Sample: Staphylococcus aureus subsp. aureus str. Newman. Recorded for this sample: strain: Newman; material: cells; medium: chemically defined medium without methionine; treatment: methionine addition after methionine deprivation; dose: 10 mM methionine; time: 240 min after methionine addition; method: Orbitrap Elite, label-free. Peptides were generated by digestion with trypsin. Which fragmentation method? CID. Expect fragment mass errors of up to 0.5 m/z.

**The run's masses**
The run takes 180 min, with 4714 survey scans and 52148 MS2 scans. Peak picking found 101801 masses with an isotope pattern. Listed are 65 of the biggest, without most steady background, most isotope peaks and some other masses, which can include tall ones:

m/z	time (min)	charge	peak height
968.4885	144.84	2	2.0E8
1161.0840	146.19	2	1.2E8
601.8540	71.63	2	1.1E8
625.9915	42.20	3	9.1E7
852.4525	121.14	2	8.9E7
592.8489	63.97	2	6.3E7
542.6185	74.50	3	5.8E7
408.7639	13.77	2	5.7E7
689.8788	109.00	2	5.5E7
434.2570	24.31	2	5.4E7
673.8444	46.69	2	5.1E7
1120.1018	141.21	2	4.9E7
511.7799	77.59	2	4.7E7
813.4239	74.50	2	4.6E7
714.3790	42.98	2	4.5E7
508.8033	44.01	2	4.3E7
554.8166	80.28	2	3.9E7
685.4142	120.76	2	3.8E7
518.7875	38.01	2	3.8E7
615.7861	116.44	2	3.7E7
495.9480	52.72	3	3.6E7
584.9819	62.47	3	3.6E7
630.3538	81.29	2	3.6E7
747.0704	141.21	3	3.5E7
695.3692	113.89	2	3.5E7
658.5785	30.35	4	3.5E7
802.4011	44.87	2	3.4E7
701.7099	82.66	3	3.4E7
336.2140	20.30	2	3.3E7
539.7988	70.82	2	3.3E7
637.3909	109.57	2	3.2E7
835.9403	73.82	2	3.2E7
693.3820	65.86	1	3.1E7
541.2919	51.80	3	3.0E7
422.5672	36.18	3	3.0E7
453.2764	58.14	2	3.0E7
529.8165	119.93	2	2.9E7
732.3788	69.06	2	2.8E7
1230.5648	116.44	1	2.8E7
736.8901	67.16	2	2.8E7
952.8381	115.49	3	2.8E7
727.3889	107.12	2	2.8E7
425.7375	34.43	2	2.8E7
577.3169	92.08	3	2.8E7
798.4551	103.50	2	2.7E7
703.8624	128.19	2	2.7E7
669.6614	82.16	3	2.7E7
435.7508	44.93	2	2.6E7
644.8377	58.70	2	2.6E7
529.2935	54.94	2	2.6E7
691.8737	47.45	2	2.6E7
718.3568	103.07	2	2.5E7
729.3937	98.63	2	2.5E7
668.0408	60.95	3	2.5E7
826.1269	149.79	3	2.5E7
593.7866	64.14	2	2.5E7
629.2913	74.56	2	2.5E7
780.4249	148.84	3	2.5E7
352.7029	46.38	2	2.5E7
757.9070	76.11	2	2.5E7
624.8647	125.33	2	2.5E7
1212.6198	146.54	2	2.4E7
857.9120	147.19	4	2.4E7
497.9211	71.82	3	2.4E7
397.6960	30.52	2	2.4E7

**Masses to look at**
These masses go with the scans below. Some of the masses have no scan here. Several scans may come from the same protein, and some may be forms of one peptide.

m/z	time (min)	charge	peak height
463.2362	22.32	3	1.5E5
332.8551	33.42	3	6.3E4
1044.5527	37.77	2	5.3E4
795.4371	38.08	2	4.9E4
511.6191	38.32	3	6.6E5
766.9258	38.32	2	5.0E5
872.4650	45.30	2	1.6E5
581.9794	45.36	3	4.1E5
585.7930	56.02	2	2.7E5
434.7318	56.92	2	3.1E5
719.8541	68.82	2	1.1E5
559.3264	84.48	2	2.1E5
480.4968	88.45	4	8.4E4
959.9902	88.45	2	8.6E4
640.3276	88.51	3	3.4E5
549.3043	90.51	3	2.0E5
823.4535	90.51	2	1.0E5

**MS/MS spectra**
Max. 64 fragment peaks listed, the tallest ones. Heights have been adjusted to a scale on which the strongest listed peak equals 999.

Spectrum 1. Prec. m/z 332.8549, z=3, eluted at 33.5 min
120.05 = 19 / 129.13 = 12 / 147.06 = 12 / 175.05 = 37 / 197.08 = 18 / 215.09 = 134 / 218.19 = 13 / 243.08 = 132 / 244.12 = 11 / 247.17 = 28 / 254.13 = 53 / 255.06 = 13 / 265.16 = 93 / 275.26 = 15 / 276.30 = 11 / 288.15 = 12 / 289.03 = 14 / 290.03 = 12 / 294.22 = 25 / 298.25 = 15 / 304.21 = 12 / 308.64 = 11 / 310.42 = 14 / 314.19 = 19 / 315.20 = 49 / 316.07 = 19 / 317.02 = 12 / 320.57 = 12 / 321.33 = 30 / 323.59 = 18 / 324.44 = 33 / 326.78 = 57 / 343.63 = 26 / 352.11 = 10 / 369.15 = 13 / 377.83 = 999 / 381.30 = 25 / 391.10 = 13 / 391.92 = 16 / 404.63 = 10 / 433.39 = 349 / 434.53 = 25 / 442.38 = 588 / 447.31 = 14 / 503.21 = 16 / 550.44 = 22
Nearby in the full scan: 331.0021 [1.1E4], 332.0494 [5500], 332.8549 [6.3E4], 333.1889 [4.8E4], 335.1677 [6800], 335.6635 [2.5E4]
Best candidate: LEGFFQKK (confidence 0.75); alternatively something else (confidence 0.25)
Assigned peaks: 377.83 y6++, 442.38 y7++, 433.39 y7-H2O++, 215.09 a2+ or b4-H2O++, 243.08 b2+, 550.44 y4+

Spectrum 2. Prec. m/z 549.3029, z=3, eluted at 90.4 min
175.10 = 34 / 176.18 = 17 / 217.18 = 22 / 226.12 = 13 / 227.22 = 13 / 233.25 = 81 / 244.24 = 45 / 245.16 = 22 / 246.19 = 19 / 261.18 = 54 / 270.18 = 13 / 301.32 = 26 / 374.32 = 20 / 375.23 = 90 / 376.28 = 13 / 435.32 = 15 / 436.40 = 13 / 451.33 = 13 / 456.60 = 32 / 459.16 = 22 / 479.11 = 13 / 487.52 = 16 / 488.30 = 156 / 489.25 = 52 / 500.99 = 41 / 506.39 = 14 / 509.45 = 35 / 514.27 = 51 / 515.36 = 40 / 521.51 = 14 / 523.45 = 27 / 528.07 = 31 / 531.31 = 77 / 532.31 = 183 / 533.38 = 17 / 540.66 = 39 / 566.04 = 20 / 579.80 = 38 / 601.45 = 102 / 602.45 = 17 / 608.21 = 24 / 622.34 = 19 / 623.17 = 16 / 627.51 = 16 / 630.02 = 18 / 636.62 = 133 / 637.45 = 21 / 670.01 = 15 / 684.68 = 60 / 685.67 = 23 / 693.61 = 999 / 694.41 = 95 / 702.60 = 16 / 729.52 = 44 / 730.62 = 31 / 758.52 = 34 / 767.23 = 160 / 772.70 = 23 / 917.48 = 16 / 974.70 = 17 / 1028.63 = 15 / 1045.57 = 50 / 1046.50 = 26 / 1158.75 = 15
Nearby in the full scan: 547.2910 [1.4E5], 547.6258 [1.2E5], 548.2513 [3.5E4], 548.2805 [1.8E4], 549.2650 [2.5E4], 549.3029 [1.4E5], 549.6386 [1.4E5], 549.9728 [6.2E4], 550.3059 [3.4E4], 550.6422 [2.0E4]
Best candidate: LFNGLKDEGAILMPK (confidence 0.99)
Assigned peaks: 693.61 y13++, 767.23 y14++, 488.30 y4+, 636.62 y12++ or b12++, 601.45 y5+, 375.23 y3+ or b3+, 233.25 a2+, 261.18 b2+, 489.25 y4+ isotope, 514.27 b10-H2O++, 1045.57 b10+, 244.24 y2+, 729.52 y7+, 579.80 b11++, 523.45 b10++, 1046.50 b10+ isotope, 301.32 y5++, 602.45 y5+ isotope, 917.48 b8+

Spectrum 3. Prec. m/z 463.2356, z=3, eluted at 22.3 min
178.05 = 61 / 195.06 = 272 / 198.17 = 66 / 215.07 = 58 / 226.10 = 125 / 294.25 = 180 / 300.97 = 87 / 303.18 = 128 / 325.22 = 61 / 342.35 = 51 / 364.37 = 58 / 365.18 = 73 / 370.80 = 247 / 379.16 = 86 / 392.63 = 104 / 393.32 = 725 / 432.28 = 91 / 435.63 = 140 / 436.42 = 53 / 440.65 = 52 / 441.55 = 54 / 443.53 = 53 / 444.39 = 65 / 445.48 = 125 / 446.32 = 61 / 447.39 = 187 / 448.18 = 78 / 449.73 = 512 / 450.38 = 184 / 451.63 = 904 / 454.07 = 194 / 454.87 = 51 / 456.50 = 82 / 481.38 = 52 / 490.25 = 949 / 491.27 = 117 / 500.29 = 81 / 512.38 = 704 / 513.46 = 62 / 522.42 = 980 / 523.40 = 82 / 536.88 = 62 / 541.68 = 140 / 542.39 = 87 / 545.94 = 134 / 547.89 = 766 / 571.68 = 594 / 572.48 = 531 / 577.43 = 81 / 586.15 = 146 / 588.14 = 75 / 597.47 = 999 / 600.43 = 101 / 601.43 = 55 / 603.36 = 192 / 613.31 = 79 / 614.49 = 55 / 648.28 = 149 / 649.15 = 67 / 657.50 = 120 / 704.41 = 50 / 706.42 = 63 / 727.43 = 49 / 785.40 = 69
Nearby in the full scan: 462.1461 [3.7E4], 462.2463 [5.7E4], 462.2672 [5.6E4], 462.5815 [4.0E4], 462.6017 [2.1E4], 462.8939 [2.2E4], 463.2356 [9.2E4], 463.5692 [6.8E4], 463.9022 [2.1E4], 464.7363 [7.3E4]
Best candidate: GHVAPGEHLPSMR (confidence 0.99)
Assigned peaks: 597.47 y11++, 490.25 y4+, 547.89 y10++, 393.32 b8++ or y3+, 512.38 y9++, 449.73 b9++, 195.06 b2+, 370.80 y6++, 603.36 y5+, 294.25 b3+, 648.28 b7+, 541.68 b11++, 491.27 y4+ isotope, 365.18 b4+, 785.40 b8+, 649.15 b7+ isotope

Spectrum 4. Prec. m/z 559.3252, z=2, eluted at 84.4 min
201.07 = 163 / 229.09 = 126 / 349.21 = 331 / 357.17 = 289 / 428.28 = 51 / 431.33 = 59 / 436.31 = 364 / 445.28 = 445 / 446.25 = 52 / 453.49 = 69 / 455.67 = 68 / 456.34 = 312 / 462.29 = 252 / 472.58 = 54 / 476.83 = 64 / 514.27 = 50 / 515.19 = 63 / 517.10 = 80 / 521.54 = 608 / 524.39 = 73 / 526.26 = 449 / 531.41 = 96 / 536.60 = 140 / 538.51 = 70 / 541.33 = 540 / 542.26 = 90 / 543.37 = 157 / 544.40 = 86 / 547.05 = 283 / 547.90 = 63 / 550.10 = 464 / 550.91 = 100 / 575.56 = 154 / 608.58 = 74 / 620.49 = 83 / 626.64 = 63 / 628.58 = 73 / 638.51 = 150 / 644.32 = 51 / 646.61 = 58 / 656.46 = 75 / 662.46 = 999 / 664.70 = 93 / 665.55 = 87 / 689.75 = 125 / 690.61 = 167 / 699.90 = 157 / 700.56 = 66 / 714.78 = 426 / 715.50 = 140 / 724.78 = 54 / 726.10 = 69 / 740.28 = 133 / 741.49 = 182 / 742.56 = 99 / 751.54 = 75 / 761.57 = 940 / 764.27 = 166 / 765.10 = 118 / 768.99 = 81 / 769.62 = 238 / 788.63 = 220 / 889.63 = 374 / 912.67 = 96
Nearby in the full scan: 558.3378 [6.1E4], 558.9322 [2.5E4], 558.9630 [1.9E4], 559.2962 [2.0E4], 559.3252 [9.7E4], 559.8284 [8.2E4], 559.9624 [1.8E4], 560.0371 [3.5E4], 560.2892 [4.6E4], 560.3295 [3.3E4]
Best candidate: DLQVSLITTK (confidence 0.99)
Assigned peaks: 662.46 y6+, 761.57 y7+, 550.10 p-H2O++, 445.28 y8++ or y4-NH3+, 889.63 y8+, 349.21 y3+, 456.34 b4+, 357.17 b3+, 462.29 y4+, 769.62 b7+, 201.07 a2+, 543.37 b5+, 575.56 y5+, 638.51 b6-H2O+, 229.09 b2+, 751.54 b7-H2O+, 656.46 b6+, 428.28 a4+

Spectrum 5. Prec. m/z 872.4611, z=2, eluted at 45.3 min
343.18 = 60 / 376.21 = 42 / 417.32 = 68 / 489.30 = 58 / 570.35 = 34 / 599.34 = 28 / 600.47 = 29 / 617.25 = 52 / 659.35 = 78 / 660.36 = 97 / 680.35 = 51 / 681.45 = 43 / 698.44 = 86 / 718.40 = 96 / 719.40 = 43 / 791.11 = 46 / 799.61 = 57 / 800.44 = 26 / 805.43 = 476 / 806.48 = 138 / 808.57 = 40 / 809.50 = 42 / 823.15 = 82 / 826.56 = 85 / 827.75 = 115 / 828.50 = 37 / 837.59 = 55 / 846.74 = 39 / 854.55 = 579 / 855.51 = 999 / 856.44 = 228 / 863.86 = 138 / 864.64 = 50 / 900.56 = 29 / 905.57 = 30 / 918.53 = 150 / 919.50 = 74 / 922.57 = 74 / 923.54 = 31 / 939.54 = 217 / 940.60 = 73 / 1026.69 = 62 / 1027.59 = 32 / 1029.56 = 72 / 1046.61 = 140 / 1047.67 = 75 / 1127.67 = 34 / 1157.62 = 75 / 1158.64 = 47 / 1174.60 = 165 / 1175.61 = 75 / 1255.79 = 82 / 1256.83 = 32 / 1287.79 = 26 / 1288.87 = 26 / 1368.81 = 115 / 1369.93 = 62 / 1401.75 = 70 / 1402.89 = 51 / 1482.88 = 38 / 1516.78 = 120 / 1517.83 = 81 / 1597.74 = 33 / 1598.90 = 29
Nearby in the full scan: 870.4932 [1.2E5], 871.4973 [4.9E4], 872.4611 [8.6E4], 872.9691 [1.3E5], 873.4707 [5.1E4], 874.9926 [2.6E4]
Best candidate: VKDNLQQISTQINDK (confidence 0.90)
Assigned peaks: 805.43 y7+, 939.54 b8+, 1174.60 y10+, 918.53 y8+, 1046.61 y9+, 806.48 y7+ isotope, 1516.78 y13+, 1368.81 b12+, 718.40 y6+, 698.44 b6+, 826.56 b7+, 823.15 y14++, 1255.79 b11+, 1517.83 y13+ isotope, 1047.67 y9+ isotope, 1157.62 y10-NH3+, 1175.61 y10+ isotope, 922.57 b8-NH3+, 919.50 y8+ isotope, 940.60 b8+ isotope, 1029.56 y9-NH3+, 1401.75 y12+, 1369.93 b12+ isotope, 1026.69 b9+, 343.18 b3+, 489.30 y4+, 617.25 y5+, 680.35 b6-H2O+, 1402.89 y12+ isotope, 1158.64 y10-NH3+ isotope, 719.40 y6+ isotope, 809.50 b7-NH3+, 376.21 y3+, 808.57 b7-H2O+, 1482.88 b13+, 1127.67 b10+, 570.35 b5+, 1597.74 b14+, 1027.59 b9+ isotope, 1256.83 b11+ isotope, 923.54 b8-NH3+ isotope, 900.56 y8-H2O+, 1598.90 b14+ isotope, 599.34 y5-H2O+, 1287.79 y11+, 1288.87 y11+ isotope

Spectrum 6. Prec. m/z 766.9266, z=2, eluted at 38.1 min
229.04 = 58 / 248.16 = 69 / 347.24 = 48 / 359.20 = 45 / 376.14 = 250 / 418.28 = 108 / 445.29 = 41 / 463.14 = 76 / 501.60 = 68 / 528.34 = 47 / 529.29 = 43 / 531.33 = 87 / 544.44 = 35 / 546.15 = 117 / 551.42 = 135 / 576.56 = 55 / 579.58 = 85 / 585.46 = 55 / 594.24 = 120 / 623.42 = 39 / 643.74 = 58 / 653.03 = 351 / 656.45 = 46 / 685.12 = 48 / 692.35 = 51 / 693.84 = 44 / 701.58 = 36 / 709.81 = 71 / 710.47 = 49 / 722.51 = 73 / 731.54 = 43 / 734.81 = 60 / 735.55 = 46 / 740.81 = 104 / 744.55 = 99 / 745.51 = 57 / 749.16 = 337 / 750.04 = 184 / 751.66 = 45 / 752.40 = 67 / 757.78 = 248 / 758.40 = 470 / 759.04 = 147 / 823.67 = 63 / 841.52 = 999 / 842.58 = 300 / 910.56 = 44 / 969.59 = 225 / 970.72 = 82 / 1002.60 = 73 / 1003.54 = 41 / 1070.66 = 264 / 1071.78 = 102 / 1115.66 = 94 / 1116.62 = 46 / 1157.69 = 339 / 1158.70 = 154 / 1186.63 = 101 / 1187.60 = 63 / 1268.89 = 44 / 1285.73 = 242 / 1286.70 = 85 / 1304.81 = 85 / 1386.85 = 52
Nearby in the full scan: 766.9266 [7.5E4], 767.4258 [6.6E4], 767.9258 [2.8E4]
Best candidate: NNFSTKPNVIAVTK (confidence 0.99)
Assigned peaks: 841.52 y8+, 758.40 p-H2O++, 653.03 y12++, 1157.69 y11+, 842.58 y8+ isotope, 1070.66 y10+, 376.14 b3+, 1285.73 b12+, 969.59 y9+, 1158.70 y11+ isotope, 546.15 b5-H2O+, 418.28 y4+, 1071.78 y10+ isotope, 1186.63 b11+, 744.55 y7+, 1115.66 b10+, 531.33 y5+, 1286.70 b12+ isotope, 1304.81 y12+, 579.58 y11++, 970.72 y9+ isotope, 463.14 b4+, 1002.60 b9+, 248.16 y2+, 1187.60 b11+ isotope, 229.04 b2+, 745.51 y7+ isotope, 1386.85 b13+, 692.35 b6+, 347.24 y3+, 1116.62 b10+ isotope, 359.20 b3-NH3+, 1003.54 b9+ isotope, 445.29 b4-H2O+

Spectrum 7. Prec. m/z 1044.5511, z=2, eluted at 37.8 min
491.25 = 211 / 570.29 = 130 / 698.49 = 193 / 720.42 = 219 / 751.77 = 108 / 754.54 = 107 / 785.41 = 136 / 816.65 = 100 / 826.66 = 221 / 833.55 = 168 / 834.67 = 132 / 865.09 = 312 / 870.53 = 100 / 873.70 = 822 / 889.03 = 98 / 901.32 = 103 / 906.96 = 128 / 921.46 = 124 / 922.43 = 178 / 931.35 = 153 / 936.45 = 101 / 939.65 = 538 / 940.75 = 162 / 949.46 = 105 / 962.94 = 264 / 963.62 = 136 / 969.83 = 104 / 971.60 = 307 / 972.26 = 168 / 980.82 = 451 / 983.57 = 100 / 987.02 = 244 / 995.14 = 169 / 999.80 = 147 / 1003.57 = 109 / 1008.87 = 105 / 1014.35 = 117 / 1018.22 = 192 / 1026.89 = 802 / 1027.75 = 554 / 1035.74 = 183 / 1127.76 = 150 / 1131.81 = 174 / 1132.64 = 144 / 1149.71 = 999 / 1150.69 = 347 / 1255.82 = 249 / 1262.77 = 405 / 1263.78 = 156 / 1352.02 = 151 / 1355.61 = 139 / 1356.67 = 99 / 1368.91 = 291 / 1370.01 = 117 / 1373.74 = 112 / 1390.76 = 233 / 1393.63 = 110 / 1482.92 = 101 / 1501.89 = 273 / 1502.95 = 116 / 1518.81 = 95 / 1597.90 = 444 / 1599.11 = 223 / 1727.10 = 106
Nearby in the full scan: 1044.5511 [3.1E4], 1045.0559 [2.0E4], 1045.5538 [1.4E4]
Compared with scan 5, the neutral mass is about 344.18 Da heavier. Recurring here: that scan's b6+, b7+, b8+, b10+, b11+, b12+, b13+ and b14+. Moved by the same mass: that scan's y3+ to 720.42 (y6+ here), y4+ to 833.55 (y7+ here), y7+ to 1149.71 (y10+ here), y8+ to 1262.77 (y11+ here), y9+ to 1390.76 (y12+ here).
Best candidate: VKDNLQQISTQINDKSEK (confidence 0.99)
Assigned peaks: 1149.71 y10+, 873.70 y15++, 939.65 b8+, 1597.90 b14+, 1262.77 y11+, 1150.69 y10+ isotope, 971.60 b17++, 1368.91 b12+, 1501.89 y13-NH3+, 1255.82 b11+, 1390.76 y12+, 826.66 b7+, 720.42 y6+, 491.25 y4+, 698.49 b6+, 1035.74 p-H2O++, 995.14 y17++, 833.55 y7+, 940.75 b8+ isotope, 1263.78 y11+ isotope, 931.35 y16++, 1127.76 b10+, 570.29 b5+, 1370.01 b12+ isotope, 1502.95 y13-NH3+ isotope, 1482.92 b13+, 816.65 y14++, 1518.81 y13+

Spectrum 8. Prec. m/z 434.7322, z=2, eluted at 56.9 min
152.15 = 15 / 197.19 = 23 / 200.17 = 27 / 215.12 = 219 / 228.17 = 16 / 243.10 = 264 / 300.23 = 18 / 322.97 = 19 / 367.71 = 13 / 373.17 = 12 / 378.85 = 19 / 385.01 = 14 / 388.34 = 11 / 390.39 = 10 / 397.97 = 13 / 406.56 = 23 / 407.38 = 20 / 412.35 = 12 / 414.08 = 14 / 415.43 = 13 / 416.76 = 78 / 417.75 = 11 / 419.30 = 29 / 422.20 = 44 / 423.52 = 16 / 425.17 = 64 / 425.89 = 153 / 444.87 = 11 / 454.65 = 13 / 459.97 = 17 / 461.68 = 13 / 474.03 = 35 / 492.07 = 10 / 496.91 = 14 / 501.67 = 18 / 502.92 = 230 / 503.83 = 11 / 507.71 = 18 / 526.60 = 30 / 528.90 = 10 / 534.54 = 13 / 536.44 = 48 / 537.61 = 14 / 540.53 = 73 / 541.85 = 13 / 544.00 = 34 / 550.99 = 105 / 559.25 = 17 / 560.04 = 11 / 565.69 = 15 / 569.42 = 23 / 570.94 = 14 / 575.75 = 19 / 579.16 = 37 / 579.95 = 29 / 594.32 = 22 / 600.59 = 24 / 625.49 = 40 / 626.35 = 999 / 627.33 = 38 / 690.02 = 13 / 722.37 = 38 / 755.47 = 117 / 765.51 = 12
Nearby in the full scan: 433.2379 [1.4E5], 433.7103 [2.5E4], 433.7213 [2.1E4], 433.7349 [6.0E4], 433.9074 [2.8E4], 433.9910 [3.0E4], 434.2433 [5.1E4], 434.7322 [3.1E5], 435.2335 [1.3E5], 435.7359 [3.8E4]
Best candidate: LEGFFQK (confidence 0.99)
Assigned peaks: 626.35 y5+, 243.10 b2+, 215.12 a2+, 425.89 p-H2O++, 755.47 y6+, 422.20 y3+, 722.37 b6+, 627.33 y5+ isotope, 419.30 a4+, 569.42 y4+, 594.32 b5+

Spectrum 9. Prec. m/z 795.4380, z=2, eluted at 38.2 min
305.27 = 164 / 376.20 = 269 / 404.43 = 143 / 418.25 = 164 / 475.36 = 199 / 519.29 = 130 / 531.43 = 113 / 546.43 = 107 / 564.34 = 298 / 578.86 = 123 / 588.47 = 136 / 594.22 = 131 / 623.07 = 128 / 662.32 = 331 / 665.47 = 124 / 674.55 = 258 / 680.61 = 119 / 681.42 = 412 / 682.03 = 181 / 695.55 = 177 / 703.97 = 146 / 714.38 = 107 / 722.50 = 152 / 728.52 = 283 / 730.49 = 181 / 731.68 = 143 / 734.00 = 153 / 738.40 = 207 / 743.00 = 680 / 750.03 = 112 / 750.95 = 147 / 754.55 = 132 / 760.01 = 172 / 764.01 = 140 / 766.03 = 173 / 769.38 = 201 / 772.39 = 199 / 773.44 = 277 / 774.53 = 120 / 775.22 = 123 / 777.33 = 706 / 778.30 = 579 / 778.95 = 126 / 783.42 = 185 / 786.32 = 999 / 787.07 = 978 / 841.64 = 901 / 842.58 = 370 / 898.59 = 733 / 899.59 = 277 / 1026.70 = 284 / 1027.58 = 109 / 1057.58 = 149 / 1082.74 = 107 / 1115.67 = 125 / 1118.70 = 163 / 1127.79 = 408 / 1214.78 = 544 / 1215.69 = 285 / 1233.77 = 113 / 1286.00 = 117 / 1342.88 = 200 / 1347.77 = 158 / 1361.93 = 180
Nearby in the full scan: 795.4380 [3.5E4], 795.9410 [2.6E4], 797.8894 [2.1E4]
Best candidate: unknown

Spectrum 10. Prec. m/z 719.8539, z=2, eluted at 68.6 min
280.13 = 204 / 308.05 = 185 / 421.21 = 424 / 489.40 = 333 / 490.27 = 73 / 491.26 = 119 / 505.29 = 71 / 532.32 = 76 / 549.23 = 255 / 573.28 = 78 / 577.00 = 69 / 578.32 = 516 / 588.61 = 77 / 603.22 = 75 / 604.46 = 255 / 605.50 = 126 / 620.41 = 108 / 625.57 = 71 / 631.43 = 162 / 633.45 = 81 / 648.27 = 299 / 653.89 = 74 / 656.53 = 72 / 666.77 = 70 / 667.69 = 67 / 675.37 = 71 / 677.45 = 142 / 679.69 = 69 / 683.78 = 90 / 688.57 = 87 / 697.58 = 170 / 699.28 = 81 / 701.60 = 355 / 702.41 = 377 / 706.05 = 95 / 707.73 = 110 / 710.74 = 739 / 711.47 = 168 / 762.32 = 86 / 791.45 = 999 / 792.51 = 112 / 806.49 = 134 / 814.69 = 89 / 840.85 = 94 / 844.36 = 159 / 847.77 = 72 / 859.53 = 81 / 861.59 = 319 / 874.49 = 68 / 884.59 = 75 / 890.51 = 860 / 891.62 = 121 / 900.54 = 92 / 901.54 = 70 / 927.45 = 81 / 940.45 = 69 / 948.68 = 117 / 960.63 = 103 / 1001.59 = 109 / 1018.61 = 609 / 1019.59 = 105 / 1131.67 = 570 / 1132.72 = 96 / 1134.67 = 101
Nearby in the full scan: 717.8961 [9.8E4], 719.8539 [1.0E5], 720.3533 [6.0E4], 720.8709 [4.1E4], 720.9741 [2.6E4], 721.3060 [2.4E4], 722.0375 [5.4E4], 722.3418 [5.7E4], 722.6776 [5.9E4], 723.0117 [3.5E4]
Best candidate: C[Carbamidomethyl]FLQVNVSGEASK (confidence 0.99)
Assigned peaks: 791.45 y8+, 890.51 y9+, 710.74 p-H2O++, 1018.61 y10+, 1131.67 y11+, 578.32 y6+, 421.21 b3+, 861.59 b7+, 648.27 b5+, 549.23 b4+, 280.13 a2+, 308.05 b2+, 631.43 b5-NH3+, 844.36 b7-NH3+, 677.45 y7+, 891.62 y9+ isotope, 491.26 y5+, 792.51 y8+ isotope, 620.41 a5+, 1019.59 y10+ isotope, 1134.67 b10+, 1132.72 y11+ isotope, 762.32 b6+, 532.32 b4-NH3+

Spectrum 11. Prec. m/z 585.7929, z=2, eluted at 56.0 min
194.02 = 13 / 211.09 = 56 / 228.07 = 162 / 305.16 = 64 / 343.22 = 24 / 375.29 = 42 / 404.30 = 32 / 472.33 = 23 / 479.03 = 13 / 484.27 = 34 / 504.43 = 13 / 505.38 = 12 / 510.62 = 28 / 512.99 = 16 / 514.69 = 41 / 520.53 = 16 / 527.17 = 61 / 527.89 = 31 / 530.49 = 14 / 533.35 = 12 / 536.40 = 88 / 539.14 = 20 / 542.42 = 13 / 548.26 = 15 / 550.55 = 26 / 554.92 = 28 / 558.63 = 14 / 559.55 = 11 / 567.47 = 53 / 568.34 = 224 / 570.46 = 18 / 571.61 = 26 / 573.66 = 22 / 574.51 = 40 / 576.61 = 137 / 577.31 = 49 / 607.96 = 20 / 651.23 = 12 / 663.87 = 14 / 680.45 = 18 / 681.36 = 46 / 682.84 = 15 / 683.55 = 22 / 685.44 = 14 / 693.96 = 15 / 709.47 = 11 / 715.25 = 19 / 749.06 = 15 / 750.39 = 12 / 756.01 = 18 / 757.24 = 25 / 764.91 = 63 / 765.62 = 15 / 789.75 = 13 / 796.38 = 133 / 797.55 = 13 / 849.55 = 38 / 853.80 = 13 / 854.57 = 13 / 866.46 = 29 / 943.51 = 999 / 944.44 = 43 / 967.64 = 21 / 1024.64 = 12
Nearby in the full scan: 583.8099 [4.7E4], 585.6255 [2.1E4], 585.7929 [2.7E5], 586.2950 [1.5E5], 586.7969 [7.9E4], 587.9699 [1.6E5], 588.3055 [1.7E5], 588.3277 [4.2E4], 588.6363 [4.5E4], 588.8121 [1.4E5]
Best candidate: VQFDNYVTGK (confidence 0.99)
Assigned peaks: 943.51 y8+, 228.07 b2+, 576.61 p-H2O++, 796.38 y7+, 536.40 y9++, 305.16 y3+, 211.09 b2-NH3+, 567.47 y5+, 681.36 y6+, 944.44 y8+ isotope, 375.29 b3+, 849.55 b7-NH3+, 404.30 y4+, 866.46 b7+, 967.64 b8+, 797.55 y7+ isotope

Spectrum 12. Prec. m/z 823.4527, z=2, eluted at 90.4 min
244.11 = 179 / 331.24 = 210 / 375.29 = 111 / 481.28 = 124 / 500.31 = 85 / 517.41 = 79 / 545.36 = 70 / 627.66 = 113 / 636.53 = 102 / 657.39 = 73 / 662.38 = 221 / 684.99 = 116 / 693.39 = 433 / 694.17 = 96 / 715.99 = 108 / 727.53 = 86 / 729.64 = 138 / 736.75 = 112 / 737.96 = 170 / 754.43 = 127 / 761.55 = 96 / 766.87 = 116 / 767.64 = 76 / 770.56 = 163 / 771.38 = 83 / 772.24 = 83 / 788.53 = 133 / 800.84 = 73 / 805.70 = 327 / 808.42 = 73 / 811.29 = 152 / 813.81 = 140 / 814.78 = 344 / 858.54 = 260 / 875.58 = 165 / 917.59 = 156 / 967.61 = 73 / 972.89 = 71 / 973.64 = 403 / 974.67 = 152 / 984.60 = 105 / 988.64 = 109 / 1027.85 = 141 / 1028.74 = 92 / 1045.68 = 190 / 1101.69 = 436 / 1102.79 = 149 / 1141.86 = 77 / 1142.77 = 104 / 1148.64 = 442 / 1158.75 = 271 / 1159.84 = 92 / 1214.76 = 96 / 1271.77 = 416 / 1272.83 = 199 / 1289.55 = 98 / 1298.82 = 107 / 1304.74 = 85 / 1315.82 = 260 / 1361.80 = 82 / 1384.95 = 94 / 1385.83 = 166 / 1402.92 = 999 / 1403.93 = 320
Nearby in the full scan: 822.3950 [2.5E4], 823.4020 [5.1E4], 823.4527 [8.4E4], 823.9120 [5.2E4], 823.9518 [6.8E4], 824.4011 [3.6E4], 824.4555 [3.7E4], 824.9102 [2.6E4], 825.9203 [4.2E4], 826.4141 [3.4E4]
The same neutral mass as scan 2, in a different charge state and at about the same time. Shared peaks include that scan's b8+, b10+, y2+, y7+ and y13++.
Best candidate: LFNGLKDEGAILMPK (confidence 0.99)
Assigned peaks: 1402.92 b13+, 1101.69 y10+, 693.39 y13++, 1271.77 y12+, 973.64 y9+, 814.78 p-H2O++, 1403.93 b13+ isotope, 1158.75 b11+, 858.54 y8+, 1272.83 y12+ isotope, 1045.68 b10+, 244.11 y2+, 1385.83 y13+, 770.56 b7-H2O+, 917.59 b8+, 1102.79 y10+ isotope, 729.64 y7+, 788.53 b7+, 375.29 y3+ or b3+, 636.53 y12++ or b12++, 1214.76 y11+, 1159.84 b11+ isotope, 771.38 b7-H2O+ isotope, 517.41 a5+, 1141.86 b11-NH3+, 545.36 b5+

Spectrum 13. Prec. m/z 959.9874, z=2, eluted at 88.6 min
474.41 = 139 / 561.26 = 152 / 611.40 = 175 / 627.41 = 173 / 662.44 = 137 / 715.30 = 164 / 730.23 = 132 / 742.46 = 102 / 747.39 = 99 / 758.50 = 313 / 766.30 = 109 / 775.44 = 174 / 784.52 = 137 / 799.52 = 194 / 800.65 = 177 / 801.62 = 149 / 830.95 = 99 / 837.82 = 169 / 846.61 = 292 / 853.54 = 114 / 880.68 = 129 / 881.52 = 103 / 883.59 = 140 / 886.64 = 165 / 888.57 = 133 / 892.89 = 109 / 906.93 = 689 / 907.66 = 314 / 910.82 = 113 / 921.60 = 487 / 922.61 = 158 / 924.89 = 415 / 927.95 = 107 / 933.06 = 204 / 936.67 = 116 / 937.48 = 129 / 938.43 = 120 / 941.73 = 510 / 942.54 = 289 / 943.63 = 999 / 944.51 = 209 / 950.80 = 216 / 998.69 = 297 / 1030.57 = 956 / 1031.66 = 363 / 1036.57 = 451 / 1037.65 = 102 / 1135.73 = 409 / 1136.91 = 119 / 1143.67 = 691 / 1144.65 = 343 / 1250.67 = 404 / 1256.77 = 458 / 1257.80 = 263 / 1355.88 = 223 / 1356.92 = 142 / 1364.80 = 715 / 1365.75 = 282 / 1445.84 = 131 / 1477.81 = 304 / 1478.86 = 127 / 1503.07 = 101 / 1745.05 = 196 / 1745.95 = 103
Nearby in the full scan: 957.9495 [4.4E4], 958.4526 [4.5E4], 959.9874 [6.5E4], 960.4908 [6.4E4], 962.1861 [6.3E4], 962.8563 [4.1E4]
Best candidate: VKDVINDVDYFHALDR (confidence 0.99)
Assigned peaks: 1364.80 y11+, 1143.67 b10-H2O+, 921.60 y7+, 1036.57 y8+, 1135.73 y9+, 1250.67 y10+, 1144.65 b10-H2O+ isotope, 758.50 y6+, 1477.81 y12+, 998.69 b9+, 846.61 y14++, 1365.75 y11+ isotope, 1745.05 b15+, 611.40 y5+, 922.61 y7+ isotope, 883.59 b8+, 474.41 y4+, 784.52 b7+, 1445.84 b12+, 1478.86 y12+ isotope, 1136.91 y9+ isotope, 910.82 y15++, 1745.95 b15+ isotope, 1037.65 y8+ isotope

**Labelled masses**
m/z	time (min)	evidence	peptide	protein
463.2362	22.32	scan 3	GHVAPGEHLPSMR	GntR family regulatory protein (A0A0H3KHM2)
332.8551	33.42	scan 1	LEGFFQKK (uncertain)	Pyridoxal phosphate homeostasis protein (A0A0H3K8A7), if the peptide is right
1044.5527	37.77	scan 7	VKDNLQQISTQINDKSEK	Pyridoxal phosphate homeostasis protein (A0A0H3K8A7)
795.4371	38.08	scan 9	no label	-
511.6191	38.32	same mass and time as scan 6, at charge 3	NNFSTKPNVIAVTK	Pyridoxal phosphate homeostasis protein (A0A0H3K8A7)
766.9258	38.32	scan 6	NNFSTKPNVIAVTK	Pyridoxal phosphate homeostasis protein (A0A0H3K8A7)
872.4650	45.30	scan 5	VKDNLQQISTQINDK	Pyridoxal phosphate homeostasis protein (A0A0H3K8A7)
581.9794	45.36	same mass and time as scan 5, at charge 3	VKDNLQQISTQINDK	Pyridoxal phosphate homeostasis protein (A0A0H3K8A7)
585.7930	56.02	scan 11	VQFDNYVTGK	Uncharacterized protein (A0A0H3K826)
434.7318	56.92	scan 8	LEGFFQK	Pyridoxal phosphate homeostasis protein (A0A0H3K8A7)
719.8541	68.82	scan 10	C[Carbamidomethyl]FLQVNVSGEASK	Pyridoxal phosphate homeostasis protein (A0A0H3K8A7)
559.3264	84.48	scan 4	DLQVSLITTK	GntR family regulatory protein (A0A0H3KHM2)
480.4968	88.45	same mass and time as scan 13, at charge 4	VKDVINDVDYFHALDR	Pyridoxal phosphate homeostasis protein (A0A0H3K8A7)
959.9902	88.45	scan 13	VKDVINDVDYFHALDR	Pyridoxal phosphate homeostasis protein (A0A0H3K8A7)
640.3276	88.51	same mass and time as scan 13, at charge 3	VKDVINDVDYFHALDR	Pyridoxal phosphate homeostasis protein (A0A0H3K8A7)
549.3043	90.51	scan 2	LFNGLKDEGAILMPK	Uncharacterized protein (A0A0H3KFY3)
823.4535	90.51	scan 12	LFNGLKDEGAILMPK	Uncharacterized protein (A0A0H3KFY3)

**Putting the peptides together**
- Scans 3 and 4: 2 peptides of GntR family regulatory protein (NWMN_1870, A0A0H3KHM2). These scans cover residues 53-65 and 70-79 of its 151 residues.
- Scans 5, 6, 7, 8, 10 and 13: 6 peptides of Pyridoxal phosphate homeostasis protein (NWMN_1098, A0A0H3K8A7). These scans cover residues 3-34, 57-63, 84-99 and 116-128 of its 224 residues. Scan 1 may belong here too.